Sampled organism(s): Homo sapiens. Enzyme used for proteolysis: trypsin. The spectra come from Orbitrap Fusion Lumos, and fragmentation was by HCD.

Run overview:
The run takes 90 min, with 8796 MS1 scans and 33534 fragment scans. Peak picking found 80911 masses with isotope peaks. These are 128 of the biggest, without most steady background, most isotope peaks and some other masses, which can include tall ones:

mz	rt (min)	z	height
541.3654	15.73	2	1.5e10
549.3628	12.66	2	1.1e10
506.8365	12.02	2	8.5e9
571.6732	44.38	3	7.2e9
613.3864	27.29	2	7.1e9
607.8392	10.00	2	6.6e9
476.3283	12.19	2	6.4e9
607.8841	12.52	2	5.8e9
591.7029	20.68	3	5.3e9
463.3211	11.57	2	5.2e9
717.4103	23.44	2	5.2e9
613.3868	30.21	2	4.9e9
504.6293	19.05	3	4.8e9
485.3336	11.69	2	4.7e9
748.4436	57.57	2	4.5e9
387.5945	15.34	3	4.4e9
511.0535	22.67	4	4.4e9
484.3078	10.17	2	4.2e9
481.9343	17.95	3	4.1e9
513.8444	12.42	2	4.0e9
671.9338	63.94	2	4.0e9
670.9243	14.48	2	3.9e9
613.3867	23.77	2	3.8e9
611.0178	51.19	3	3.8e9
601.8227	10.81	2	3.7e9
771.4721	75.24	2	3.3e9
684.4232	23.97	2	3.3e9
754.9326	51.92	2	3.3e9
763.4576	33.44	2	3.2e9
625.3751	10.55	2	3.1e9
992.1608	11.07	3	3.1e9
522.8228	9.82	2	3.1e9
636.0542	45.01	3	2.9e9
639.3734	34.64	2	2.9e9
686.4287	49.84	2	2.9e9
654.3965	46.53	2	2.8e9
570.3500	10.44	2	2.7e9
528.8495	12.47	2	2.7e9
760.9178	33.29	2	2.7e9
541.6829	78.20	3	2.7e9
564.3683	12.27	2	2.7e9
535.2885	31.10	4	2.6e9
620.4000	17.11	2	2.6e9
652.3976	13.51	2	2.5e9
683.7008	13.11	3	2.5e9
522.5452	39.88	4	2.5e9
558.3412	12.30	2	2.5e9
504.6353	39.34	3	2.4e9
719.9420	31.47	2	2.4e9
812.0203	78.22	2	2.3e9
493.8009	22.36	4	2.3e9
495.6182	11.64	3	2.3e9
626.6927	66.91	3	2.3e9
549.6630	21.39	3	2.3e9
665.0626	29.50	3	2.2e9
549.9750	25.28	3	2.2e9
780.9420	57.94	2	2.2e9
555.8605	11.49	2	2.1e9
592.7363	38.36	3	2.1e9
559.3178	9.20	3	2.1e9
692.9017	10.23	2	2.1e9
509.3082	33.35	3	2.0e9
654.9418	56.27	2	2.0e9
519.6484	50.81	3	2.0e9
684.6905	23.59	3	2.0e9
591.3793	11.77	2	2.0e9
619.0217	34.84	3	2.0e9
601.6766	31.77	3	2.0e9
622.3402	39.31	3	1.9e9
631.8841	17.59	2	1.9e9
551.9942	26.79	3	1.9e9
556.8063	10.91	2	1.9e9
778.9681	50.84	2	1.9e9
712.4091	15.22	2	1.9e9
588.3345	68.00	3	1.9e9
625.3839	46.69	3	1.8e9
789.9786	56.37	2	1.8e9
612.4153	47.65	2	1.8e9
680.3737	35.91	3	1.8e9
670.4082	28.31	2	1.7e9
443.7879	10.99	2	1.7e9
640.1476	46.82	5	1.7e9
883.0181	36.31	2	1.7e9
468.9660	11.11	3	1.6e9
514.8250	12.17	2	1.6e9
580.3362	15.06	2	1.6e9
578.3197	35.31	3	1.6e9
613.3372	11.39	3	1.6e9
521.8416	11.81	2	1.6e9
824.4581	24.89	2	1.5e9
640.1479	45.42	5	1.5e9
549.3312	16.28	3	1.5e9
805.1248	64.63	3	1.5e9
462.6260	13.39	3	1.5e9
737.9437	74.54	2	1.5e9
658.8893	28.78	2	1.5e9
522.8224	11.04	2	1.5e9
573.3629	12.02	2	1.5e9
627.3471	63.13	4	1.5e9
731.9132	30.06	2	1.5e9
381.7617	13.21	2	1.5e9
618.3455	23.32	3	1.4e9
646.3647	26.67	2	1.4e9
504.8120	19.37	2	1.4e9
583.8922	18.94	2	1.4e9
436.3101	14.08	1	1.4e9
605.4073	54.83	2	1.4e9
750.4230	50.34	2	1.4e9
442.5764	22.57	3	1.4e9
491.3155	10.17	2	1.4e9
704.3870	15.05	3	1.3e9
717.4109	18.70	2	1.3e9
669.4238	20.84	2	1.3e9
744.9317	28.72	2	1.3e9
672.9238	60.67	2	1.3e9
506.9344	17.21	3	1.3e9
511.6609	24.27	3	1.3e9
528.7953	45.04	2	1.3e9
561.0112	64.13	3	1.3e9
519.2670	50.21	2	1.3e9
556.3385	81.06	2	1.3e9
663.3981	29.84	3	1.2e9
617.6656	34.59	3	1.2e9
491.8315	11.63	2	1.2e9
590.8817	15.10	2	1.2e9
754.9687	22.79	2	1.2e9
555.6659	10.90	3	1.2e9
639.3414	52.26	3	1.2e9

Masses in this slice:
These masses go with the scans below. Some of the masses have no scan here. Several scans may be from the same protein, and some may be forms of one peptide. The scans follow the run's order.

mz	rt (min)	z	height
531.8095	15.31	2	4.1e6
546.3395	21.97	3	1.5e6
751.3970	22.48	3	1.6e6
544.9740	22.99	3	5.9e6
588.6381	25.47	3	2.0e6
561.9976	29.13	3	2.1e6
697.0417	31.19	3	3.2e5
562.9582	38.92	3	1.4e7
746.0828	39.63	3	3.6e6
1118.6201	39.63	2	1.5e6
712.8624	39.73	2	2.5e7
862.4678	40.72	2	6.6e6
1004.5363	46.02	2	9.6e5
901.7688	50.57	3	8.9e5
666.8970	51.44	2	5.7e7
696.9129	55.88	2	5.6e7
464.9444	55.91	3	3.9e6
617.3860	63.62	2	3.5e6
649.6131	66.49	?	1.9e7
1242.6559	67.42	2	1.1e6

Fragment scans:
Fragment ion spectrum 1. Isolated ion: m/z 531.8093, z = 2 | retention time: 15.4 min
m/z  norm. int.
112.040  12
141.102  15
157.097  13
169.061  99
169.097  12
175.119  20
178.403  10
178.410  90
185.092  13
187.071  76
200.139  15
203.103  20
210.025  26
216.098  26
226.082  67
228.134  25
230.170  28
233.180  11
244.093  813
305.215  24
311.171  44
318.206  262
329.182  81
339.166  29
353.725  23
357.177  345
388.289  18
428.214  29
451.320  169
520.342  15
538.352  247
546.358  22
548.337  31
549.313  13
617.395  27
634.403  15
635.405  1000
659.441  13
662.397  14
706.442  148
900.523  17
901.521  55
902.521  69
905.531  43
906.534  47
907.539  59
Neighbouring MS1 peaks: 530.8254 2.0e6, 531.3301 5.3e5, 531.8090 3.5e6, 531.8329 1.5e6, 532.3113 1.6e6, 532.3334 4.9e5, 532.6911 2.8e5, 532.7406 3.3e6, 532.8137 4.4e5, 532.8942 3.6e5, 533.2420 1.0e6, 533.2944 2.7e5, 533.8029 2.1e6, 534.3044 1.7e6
Peptide call: [Acetyl]-SGGLAPSK[TMTpro] [very strong, 99%]
Protein: Zinc finger CCHC-type and RNA-binding motif-containing protein 1 (ZCRB1, Q8TBF4)
Annotated peaks:
ion	m/z
internal AP-28	141.102
internal PS-28	157.097
b2-18	169.061
internal AP	169.097
internal PS	185.092
b2	187.071
a3	216.098
b3-18	226.082
internal GGL	228.134
b3	244.093
cleaved tag	305.215
a4	329.182
b4-18	339.166
y4(2+)	353.725
b4	357.177
b5	428.214
y1	451.320
y2-18	520.342
y2	538.352
y3-18	617.395
y3	635.405
y4	706.442

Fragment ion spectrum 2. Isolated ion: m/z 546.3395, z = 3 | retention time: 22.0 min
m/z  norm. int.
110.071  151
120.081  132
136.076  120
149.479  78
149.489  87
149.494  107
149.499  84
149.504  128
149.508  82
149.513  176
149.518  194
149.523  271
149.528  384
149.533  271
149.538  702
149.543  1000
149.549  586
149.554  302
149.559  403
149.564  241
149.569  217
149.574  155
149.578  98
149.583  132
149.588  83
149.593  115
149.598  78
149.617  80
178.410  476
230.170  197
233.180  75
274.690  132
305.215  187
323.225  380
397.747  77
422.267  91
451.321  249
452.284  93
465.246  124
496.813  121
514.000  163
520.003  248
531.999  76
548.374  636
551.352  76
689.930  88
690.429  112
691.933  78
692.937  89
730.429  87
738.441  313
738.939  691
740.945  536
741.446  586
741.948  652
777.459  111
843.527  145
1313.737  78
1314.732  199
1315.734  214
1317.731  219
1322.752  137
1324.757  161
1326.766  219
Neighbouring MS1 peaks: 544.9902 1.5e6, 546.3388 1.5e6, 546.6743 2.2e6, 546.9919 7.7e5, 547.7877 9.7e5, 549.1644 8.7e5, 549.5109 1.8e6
Peptide call: [TMTpro]-FVSRPPTPK[TMTpro] [strong, 90%]
Protein: Probable JmjC domain-containing histone demethylation protein 2C (JMJD1C, Q15652)
Annotated peaks:
ion	m/z
immonium F	120.081
y2(2+)	274.690
cleaved tag	305.215
b4(2+)	397.747
y5(2+)	422.267
y1	451.321
b1	452.284
y2	548.374
b2	551.352
b4-17	777.459
y5	843.527

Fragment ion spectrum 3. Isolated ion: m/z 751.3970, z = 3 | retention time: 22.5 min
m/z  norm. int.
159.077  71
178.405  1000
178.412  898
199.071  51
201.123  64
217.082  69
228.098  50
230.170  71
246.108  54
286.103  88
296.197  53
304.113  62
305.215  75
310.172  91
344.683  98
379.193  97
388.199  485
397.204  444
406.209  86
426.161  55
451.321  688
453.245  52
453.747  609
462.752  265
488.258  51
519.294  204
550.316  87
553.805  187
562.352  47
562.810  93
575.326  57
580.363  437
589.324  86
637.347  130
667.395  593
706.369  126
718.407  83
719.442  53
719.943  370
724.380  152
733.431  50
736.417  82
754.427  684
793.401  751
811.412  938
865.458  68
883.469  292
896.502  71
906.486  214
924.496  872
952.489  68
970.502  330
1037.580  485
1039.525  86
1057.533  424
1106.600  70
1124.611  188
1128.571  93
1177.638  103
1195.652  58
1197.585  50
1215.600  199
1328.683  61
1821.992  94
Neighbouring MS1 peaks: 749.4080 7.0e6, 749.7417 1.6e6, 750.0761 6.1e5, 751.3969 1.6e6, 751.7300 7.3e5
Peptide call: [TMTpro]-TGSSSSILSASSESSEK[TMTpro] [very strong, 99%]
Protein: Adenomatous polyposis coli protein (APC, P25054)
Annotated peaks:
ion	m/z
internal SA	159.077
internal SE-18	199.071
internal SI	201.123
internal SE	217.082
internal SAS-18	228.098
internal SAS	246.108
internal SSE-18	286.103
internal SSE	304.113
cleaved tag	305.215
y1	451.321
b3	550.316
y2-18	562.352
y2	580.363
b4	637.347
y3	667.395
b5-18	706.369
b5	724.380
y4-18	736.417
y4	754.427
b6-18	793.401
b6	811.412
y5-18	865.458
y5	883.469
a7	896.502
b7-18	906.486
b7	924.496
y6-18	952.489
y6	970.502
b8	1037.580
y7-18	1039.525
y7	1057.533
b9-18	1106.600
b9	1124.611
y8	1128.571
b10-18	1177.638
b10	1195.652
y9-18	1197.585
y9	1215.600
y10	1328.683

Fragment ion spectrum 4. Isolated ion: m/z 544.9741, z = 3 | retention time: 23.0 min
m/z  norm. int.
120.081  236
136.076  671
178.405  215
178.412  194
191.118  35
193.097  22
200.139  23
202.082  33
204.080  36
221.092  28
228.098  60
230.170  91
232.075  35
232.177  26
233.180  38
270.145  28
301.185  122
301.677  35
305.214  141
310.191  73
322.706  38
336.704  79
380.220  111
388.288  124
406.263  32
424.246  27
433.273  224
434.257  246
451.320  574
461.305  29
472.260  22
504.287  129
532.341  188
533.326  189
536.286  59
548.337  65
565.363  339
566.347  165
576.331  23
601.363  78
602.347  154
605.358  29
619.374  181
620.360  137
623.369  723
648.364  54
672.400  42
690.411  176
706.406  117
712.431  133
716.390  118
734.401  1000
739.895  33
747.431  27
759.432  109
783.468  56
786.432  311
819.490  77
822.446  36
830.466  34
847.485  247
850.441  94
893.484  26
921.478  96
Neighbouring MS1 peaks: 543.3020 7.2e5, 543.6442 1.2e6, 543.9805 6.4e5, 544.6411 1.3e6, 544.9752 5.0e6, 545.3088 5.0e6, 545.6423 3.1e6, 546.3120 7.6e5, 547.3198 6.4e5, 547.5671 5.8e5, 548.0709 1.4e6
Peptide call: [TMTpro]-EVSNIYGDK[TMTpro] [very strong, 99%]
Protein: Probable JmjC domain-containing histone demethylation protein 2C (JMJD1C, Q15652)
Annotated peaks:
ion	m/z
immonium Y	136.076
internal YG-28	193.097
internal SN	202.082
internal YG	221.092
cleaved tag	305.214
a1	406.263
b1	434.257
y1	451.320
b2	533.326
y2-18	548.337
y2	566.347
b3-18	602.347
y3-18	605.358
b3	620.360
y3	623.369
a4	706.406
b4-18	716.390
b4	734.401
y4	786.432
a5	819.490
b5-17	830.466
b5	847.485

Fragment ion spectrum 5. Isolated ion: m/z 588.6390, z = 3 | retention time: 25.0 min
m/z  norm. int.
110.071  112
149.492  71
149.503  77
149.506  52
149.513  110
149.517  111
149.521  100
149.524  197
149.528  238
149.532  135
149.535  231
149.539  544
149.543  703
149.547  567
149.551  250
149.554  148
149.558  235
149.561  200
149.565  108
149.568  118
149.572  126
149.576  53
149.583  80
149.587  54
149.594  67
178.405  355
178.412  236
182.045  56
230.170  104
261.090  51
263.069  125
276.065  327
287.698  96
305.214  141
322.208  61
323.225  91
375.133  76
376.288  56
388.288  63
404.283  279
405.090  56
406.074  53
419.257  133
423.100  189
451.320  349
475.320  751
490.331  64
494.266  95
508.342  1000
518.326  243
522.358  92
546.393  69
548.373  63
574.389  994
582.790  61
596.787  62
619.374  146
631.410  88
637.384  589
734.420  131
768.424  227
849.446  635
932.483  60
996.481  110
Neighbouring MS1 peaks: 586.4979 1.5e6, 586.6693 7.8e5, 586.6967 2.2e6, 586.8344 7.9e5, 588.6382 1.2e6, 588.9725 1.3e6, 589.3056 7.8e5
Peptide call: [TMTpro]-VAVC[Carbamidomethyl]DM[Oxidation]MEGK[TMTpro] [very strong, 99%]
Protein: Ubiquitin-conjugating enzyme E2 Z (UBE2Z, Q9H832)
Annotated peaks:
ion	m/z
internal ME	261.090
internal DM[Oxidation]	263.069
internal C[Carbamidomethyl]D	276.065
cleaved tag	305.214
internal VC[Carbamidomethyl]D	375.133
a1	376.288
b1	404.283
internal C[Carbamidomethyl]DM[Oxidation]	423.100
y1	451.320
b2	475.320
y2-18	490.331
y2	508.342
a3	546.393
b3	574.389
y3-18	619.374
y3	637.384
b4	734.420
y4	768.424
b5	849.446
b6-64	932.483
b6	996.481

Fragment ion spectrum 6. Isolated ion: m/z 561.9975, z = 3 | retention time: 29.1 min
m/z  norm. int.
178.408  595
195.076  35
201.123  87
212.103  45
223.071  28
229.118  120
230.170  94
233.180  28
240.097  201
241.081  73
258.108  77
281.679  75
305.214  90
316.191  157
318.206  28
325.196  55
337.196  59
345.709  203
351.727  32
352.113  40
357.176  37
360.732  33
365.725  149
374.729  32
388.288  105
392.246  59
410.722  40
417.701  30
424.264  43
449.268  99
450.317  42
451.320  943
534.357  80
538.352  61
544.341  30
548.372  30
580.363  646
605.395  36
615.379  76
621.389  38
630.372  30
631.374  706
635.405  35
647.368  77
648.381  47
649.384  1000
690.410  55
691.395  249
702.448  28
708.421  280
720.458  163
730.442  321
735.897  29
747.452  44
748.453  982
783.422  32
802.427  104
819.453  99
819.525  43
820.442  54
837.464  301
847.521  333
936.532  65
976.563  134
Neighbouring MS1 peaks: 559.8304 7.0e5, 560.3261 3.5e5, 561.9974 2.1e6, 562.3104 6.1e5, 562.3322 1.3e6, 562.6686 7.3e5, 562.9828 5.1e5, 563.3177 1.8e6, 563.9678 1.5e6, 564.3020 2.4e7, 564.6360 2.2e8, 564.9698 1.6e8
Peptide call: [TMTpro]-SGLSVVEQEK[TMTpro] [very strong, 99%]
Protein: Gamma-enolase (ENO2, P09104)
Annotated peaks:
ion	m/z
internal LS	201.123
internal VE	229.118
internal EQ-18	240.097
internal EQ	258.108
y2-18(2+)	281.679
cleaved tag	305.214
y3-18(2+)	345.709
internal VEQ	357.176
b1	392.246
y4-17(2+)	410.722
b2	449.268
y1	451.320
a3	534.357
b3-18	544.341
y2	580.363
a4	621.389
b4-18	631.374
b4	649.384
y3-18	690.410
y3-17	691.395
y3	708.421
a5	720.458
b5-18	730.442
b5	748.453
y4-18	819.453
a6	819.525
y4-17	820.442
y4	837.464
b6	847.521
y5	936.532
b7	976.563

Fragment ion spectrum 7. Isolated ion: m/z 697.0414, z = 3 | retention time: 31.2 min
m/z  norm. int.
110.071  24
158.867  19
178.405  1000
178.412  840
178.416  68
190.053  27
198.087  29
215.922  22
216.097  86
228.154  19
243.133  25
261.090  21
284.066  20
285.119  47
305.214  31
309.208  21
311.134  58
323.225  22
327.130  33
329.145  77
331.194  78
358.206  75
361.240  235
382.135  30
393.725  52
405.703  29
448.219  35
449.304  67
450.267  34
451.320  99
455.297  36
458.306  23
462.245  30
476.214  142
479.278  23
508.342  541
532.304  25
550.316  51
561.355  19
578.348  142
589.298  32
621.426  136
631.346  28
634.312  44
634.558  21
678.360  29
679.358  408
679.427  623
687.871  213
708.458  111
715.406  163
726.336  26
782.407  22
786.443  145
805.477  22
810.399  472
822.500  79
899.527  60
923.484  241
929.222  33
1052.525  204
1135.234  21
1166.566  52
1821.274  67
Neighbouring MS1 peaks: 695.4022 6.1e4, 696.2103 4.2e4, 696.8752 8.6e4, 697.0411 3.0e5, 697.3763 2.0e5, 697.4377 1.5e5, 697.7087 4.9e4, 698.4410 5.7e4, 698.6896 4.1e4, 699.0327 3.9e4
Peptide call: [TMTpro]-SSAEMIENTNSLGK[TMTpro] [very strong, 99%]
Protein: Zinc finger MYM-type protein 4 (ZMYM4, Q5VZL5)
Annotated peaks:
ion	m/z
cleaved tag	305.214
y1	451.320
b2	479.278
y2	508.342
b3-18	532.304
b3	550.316
y3	621.426
b4	679.358
y4	708.458
a5	782.407
y5-17	805.477
b5	810.399
y5	822.500
b6	923.484
b7	1052.525
b8	1166.566

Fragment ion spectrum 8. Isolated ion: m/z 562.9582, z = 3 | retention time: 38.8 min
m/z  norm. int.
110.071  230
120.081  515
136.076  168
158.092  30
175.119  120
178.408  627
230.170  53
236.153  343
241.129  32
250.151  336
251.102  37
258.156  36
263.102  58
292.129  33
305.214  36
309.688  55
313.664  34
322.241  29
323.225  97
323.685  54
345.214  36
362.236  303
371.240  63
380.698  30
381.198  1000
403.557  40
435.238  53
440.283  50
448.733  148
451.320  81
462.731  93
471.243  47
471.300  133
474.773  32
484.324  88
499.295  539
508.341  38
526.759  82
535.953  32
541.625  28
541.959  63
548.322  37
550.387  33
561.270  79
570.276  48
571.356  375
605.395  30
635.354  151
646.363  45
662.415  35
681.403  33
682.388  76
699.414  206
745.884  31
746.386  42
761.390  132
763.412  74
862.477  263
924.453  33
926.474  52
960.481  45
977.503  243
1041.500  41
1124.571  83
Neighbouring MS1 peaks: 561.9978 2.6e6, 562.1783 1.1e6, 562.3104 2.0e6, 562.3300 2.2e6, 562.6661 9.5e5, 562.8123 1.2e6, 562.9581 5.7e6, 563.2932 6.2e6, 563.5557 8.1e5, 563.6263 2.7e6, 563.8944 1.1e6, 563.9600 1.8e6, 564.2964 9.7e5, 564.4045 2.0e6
Peptide call: [TMTpro]-GHFDYQSLLM[Oxidation]R [very strong, 99%]
Protein: Ubiquitin-conjugating enzyme E2 Z (UBE2Z, Q9H832)
Annotated peaks:
ion	m/z
immonium H	110.071
immonium F	120.081
immonium Y	136.076
y1-17	158.092
y1	175.119
b2(2+)	250.151
y2-64	258.156
internal FD	263.102
internal YQ	292.129
cleaved tag	305.214
b3(2+)	323.685
b1	362.236
y3-64	371.240
b4(2+)	381.198
y3	435.238
b5(2+)	462.731
a2	471.300
y4-64	484.324
b2	499.295
b6(2+)	526.759
p-64(3+)	541.625
y4	548.322
b7-18(2+)	561.270
b7(2+)	570.276
y5-64	571.356
y5	635.354
b3	646.363
y6-64	699.414
y6-17	746.386
b4	761.390
y6	763.412
y7-64	862.477
b5	924.453
y7	926.474
y8-64	977.503
y8	1041.500
y9-64	1124.571

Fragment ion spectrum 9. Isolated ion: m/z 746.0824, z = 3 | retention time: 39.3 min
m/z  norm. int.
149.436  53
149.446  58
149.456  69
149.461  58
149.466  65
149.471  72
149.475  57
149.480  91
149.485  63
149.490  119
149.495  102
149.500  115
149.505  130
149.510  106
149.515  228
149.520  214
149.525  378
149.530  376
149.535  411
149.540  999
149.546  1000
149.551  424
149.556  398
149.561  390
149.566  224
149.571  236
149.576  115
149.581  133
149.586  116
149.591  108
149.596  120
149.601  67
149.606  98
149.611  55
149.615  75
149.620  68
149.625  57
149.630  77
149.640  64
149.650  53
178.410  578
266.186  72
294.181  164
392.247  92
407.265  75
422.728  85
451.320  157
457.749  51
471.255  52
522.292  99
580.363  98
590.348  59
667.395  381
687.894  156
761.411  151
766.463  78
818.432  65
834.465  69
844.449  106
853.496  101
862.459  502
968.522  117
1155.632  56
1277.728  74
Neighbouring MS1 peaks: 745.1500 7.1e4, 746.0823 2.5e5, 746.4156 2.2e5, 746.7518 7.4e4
Peptide call: [TMTpro]-SPTGNTPPVIDSVSEK[TMTpro] [very strong, 99%]
Protein: Adenomatous polyposis coli protein (APC, P25054)
Annotated peaks:
ion	m/z
b1	392.247
y1	451.320
y2	580.363
b3	590.348
y3	667.395
y10(2+)	687.894
b5	761.411
y4	766.463
a6	834.465
b6-18	844.449
y5	853.496
b6	862.459
y6	968.522
b9	1155.632
y9	1277.728

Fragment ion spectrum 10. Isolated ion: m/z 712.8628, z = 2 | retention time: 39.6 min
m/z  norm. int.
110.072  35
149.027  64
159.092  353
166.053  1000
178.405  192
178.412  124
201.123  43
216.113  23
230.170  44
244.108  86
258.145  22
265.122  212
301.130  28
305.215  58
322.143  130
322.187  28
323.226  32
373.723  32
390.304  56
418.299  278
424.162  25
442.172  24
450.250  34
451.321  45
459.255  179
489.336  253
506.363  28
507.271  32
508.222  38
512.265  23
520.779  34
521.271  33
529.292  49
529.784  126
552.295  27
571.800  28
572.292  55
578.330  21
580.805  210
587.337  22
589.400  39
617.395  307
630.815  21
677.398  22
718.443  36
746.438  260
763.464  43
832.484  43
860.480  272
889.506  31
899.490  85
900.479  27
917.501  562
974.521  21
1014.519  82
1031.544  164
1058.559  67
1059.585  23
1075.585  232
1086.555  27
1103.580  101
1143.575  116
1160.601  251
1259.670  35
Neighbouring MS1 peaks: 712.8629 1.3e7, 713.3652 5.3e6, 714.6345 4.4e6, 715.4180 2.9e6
Peptide call: [TMTpro]-LAQENGWGVM[Oxidation] [very strong, 99%]
Protein: Gamma-enolase (ENO2, P09104)
Annotated peaks:
ion	m/z
immonium W	159.092
y1	166.053
y2-64	201.123
internal GW-28	216.113
internal GW	244.108
y3-64	258.145
y2	265.122
internal GWG	301.130
cleaved tag	305.215
y3	322.143
a1	390.304
b1	418.299
b2	489.336
y4	508.222
a3	589.400
b3	617.395
a4	718.443
b4	746.438
a5	832.484
b5	860.480
a6	889.506
b6-18	899.490
b6-17	900.479
b6	917.501
a7	1075.585
b7-17	1086.555
b7	1103.580
b8-17	1143.575
b8	1160.601
b9	1259.670

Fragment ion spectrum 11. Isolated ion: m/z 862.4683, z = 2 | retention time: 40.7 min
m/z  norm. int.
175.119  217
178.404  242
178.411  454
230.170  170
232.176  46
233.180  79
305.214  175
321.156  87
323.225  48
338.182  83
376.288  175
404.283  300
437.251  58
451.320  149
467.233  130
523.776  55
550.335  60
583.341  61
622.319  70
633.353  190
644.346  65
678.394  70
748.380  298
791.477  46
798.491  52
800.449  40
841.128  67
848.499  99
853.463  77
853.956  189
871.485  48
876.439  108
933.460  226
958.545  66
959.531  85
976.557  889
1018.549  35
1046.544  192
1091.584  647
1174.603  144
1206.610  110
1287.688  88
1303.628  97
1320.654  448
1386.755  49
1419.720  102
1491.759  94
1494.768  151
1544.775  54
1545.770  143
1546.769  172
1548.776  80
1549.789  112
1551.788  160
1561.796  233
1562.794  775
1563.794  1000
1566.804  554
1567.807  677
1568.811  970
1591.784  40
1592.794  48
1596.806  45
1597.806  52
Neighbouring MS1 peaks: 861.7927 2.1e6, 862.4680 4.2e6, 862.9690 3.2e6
Peptide call: [TMTpro]-VNDDQGLQLVYR [very strong, 99%]
Protein: Copine-7 (CPNE7, Q9UBL6)
Annotated peaks:
ion	m/z
y1	175.119
cleaved tag	305.214
y2-17	321.156
y2	338.182
a1	376.288
b1	404.283
y3	437.251
y4	550.335
b3	633.353
y5	678.394
b4	748.380
y6	791.477
y7	848.499
p-18(2+)	853.463
p-17(2+)	853.956
b5	876.439
b6	933.460
y8-17	959.531
y8	976.557
a7	1018.549
b7	1046.544
y9	1091.584
b8	1174.603
y10	1206.610
b9	1287.688
y11-17	1303.628
y11	1320.654
b10	1386.755

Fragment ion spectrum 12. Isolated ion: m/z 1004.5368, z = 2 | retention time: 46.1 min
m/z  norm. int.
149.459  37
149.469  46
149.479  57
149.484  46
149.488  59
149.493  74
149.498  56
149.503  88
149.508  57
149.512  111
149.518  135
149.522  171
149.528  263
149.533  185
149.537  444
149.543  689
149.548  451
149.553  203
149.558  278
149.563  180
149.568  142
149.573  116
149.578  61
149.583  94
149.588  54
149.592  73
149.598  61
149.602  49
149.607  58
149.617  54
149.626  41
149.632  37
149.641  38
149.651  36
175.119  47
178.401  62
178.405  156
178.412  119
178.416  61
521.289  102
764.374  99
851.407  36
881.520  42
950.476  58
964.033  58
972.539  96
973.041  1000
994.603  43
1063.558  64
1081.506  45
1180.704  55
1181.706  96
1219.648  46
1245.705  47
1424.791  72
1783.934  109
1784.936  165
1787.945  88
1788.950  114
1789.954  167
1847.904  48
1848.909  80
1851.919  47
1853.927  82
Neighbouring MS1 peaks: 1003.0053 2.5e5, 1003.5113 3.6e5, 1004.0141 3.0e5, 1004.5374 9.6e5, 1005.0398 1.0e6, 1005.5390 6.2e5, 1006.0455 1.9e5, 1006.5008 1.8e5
Peptide call: [TMTpro]-TDQDSVIGVSPAVM[Oxidation]IR [strong, 90%]
Protein: MAP kinase-activating death domain protein (MADD, Q8WXG6)
Annotated peaks:
ion	m/z
y1	175.119
b2	521.289
b4	764.374
b5	851.407
y9-64	881.520
b6	950.476
p-64(2+)	972.539
y10-64	994.603
b7	1063.558
y12-64	1180.704
b9	1219.648

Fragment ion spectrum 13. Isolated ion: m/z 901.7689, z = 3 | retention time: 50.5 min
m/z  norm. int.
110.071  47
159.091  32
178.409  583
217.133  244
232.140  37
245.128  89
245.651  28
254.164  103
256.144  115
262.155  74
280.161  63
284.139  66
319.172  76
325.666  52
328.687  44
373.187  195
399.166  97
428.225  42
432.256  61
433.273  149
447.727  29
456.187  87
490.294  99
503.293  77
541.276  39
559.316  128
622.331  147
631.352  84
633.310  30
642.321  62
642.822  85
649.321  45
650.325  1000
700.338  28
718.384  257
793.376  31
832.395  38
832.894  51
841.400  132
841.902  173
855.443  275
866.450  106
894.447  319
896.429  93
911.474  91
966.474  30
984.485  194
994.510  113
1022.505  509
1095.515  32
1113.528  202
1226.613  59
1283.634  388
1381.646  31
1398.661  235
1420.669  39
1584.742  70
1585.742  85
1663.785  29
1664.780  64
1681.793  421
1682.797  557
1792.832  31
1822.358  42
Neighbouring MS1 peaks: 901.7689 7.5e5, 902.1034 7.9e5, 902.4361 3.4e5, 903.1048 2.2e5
Peptide call: [TMTpro]-QGC[Carbamidomethyl]PFQPWDGLEEHSQALSGR [very strong, 99%]
Protein: DNA dC->dU-editing enzyme APOBEC-3B (APOBEC3B, Q9UH17)
Annotated peaks:
ion	m/z
immonium H	110.071
immonium W	159.091
internal PF-28	217.133
y2	232.140
internal PF	245.128
internal PW-28	256.144
internal PW	284.139
y3	319.172
internal PFQ	373.187
internal PWD	399.166
y8(2+)	428.225
y4	432.256
b1	433.273
internal PWDG	456.187
b2	490.294
y5	503.293
a3	622.331
y6	631.352
y12(2+)	642.321
y12(2+)+i	642.822
b3	650.325
y7	718.384
y15-18(2+)	832.395
y15-17(2+)	832.894
y15(2+)	841.400
y15(2+)+i	841.902
y8	855.443
a5	866.450
b5	894.447
y16-18(2+)	896.429
y9-18	966.474
y9	984.485
a6	994.510
b6	1022.505
y10-18	1095.515
y10	1113.528
y11	1226.613
y12	1283.634
y13-17	1381.646
y13	1398.661
b9	1420.669
y14	1584.742
y14+i	1585.742
y15-18	1663.785
y15-17	1664.780
y15	1681.793
y15+i	1682.797
y16-17	1792.832

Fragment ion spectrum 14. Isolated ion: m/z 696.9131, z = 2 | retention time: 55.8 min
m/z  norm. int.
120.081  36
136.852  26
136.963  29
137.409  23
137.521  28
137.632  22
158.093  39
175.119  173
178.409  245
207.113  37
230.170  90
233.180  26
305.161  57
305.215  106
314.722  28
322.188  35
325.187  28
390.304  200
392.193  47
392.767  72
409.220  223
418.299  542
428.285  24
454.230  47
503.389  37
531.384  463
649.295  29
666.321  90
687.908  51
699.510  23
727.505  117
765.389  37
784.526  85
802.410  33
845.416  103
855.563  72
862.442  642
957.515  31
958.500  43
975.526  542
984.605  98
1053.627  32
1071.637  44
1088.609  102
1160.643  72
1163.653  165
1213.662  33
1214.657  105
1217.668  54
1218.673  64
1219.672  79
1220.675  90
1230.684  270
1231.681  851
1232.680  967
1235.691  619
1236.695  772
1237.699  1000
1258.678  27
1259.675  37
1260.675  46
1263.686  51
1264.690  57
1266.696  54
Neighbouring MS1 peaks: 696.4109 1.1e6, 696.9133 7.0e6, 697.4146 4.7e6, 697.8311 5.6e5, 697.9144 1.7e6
Peptide call: [TMTpro]-ILPVGAESFR [very strong, 99%]
Protein: Gamma-enolase (ENO2, P09104)
Annotated peaks:
ion	m/z
immonium F	120.081
y1-17	158.093
y1	175.119
y2-17	305.161
cleaved tag	305.215
y2	322.188
internal PVGA	325.187
a1	390.304
y3-17	392.193
y3	409.220
b1	418.299
internal PVGAE	454.230
a2	503.389
b2	531.384
y6-17	649.295
y6	666.321
p-18(2+)	687.908
a4	699.510
b4	727.505
y7	765.389
b5	784.526
y8-17	845.416
b6	855.563
y8	862.442
y9-18	957.515
y9-17	958.500
y9	975.526
b7	984.605
b8-18	1053.627
b8	1071.637

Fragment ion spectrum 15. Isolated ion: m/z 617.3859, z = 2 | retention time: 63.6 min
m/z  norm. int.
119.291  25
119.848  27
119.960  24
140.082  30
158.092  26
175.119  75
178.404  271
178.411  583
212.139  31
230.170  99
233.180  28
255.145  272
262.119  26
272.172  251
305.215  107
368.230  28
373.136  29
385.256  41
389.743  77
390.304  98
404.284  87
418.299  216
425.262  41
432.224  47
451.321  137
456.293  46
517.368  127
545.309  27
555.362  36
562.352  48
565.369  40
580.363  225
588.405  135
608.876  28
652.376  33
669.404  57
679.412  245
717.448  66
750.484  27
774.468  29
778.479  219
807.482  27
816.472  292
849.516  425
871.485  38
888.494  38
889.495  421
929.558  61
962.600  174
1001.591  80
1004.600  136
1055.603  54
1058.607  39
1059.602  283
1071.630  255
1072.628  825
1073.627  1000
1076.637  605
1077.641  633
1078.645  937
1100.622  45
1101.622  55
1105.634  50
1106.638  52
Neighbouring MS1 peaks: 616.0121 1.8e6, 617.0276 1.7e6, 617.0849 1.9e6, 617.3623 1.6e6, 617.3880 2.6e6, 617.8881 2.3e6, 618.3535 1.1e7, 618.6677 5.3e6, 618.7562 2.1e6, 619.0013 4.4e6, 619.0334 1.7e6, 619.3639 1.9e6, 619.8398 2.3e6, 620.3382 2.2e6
Peptide call: [TMTpro]-IFNVAIPR [very strong, 99%]
Protein: F-box only protein 3 (FBXO3, Q9UK99)
Annotated peaks:
ion	m/z
y1-17	158.092
y1	175.119
y2-17	255.145
y2	272.172
cleaved tag	305.215
y3-17	368.230
y3	385.256
a1	390.304
b1	418.299
internal FNVA	432.224
y4	456.293
y5	555.362
b2	565.369
p-17(2+)	608.876
y6-17	652.376
y6	669.404
b3	679.412
a4	750.484
b4	778.479
y7	816.472
b5	849.516
b6	962.600

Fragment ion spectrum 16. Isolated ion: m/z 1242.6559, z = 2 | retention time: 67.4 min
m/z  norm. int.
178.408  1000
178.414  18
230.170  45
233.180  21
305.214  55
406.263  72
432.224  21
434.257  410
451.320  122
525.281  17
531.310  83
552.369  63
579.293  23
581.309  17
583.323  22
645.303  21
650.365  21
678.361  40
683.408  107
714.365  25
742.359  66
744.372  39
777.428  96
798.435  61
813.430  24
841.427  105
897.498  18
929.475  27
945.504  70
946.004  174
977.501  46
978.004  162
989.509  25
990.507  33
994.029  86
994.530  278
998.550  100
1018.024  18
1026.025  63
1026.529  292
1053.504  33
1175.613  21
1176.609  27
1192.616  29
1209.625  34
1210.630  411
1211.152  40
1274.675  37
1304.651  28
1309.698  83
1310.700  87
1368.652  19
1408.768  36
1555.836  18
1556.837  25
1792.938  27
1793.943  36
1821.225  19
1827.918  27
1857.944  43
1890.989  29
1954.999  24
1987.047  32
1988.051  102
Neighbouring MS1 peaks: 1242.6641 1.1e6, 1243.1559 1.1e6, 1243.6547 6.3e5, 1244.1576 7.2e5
Peptide call: [TMTpro]-EPPPGM[Oxidation]FVVPDTVDMTK[TMTpro] [very strong, 99%]
Protein: Ubiquitin-conjugating enzyme E2 Z (UBE2Z, Q9H832)
Annotated peaks:
ion	m/z
cleaved tag	305.214
a1	406.263
b1	434.257
y1	451.320
b2	531.310
y2	552.369
internal PPGM[Oxidation]FV	645.303
y3	683.408
y4	798.435
y5	897.498
b6	929.475
y15-64(2+)	945.504
y15(2+)	977.501
y16-64(2+)	994.029
y6	998.550
y16(2+)	1026.025
b8	1175.613
b8+i	1176.609
y8-18	1192.616
y8	1210.630
b9	1274.675
y9	1309.698
y9+i	1310.700
y10	1408.768
y11	1555.836
y11+i	1556.837
y14-64	1792.938
y14-64+i	1793.943
y16-64	1987.047

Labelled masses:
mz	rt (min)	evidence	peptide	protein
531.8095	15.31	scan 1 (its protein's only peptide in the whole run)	[Acetyl]-SGGLAPSK[TMTpro]	ZCRB1 (rests on one peptide)
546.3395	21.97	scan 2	[TMTpro]-FVSRPPTPK[TMTpro]	JMJD1C
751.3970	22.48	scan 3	[TMTpro]-TGSSSSILSASSESSEK[TMTpro]	APC
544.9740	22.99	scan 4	[TMTpro]-EVSNIYGDK[TMTpro]	JMJD1C
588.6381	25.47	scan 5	[TMTpro]-VAVC[Carbamidomethyl]DM[Oxidation]MEGK[TMTpro]	UBE2Z
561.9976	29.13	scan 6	[TMTpro]-SGLSVVEQEK[TMTpro]	ENO2
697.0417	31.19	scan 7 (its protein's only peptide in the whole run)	[TMTpro]-SSAEMIENTNSLGK[TMTpro]	ZMYM4 (rests on one peptide)
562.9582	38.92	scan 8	[TMTpro]-GHFDYQSLLM[Oxidation]R	UBE2Z
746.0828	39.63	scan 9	[TMTpro]-SPTGNTPPVIDSVSEK[TMTpro]	APC
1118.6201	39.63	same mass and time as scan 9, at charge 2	[TMTpro]-SPTGNTPPVIDSVSEK[TMTpro]	APC
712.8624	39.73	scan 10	[TMTpro]-LAQENGWGVM[Oxidation]	ENO2
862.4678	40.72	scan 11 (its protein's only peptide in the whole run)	[TMTpro]-VNDDQGLQLVYR	CPNE7 (rests on one peptide)
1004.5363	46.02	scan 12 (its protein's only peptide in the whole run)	[TMTpro]-TDQDSVIGVSPAVM[Oxidation]IR	MADD (rests on one peptide)
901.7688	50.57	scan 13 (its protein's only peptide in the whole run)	[TMTpro]-QGC[Carbamidomethyl]PFQPWDGLEEHSQALSGR	APOBEC3B (rests on one peptide)
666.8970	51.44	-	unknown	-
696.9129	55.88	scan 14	[TMTpro]-ILPVGAESFR	ENO2
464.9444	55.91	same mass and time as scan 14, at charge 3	[TMTpro]-ILPVGAESFR	ENO2
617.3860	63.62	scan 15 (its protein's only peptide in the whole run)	[TMTpro]-IFNVAIPR	FBXO3 (rests on one peptide)
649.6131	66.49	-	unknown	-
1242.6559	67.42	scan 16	[TMTpro]-EPPPGM[Oxidation]FVVPDTVDMTK[TMTpro]	UBE2Z

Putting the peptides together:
- Scans 2 and 4: 2 peptides of Probable JmjC domain-containing histone demethylation protein 2C (JMJD1C, Q15652). These scans cover residues 499-507 and 1113-1121 of its 2540 residues.
- Scans 3 and 9: 2 peptides of Adenomatous polyposis coli protein (APC, P25054). These scans cover residues 2567-2583 and 2674-2689 of its 2843 residues.
- Scans 5, 8 and 16: 3 peptides of Ubiquitin-conjugating enzyme E2 Z (UBE2Z, Q9H832). These scans cover residues 114-130, 251-260 and 306-316 of its 354 residues.
- Scans 6, 10 and 14: 3 peptides of Gamma-enolase (ENO2, P09104). These scans cover residues 80-89, 170-179 and 359-368 of its 434 residues.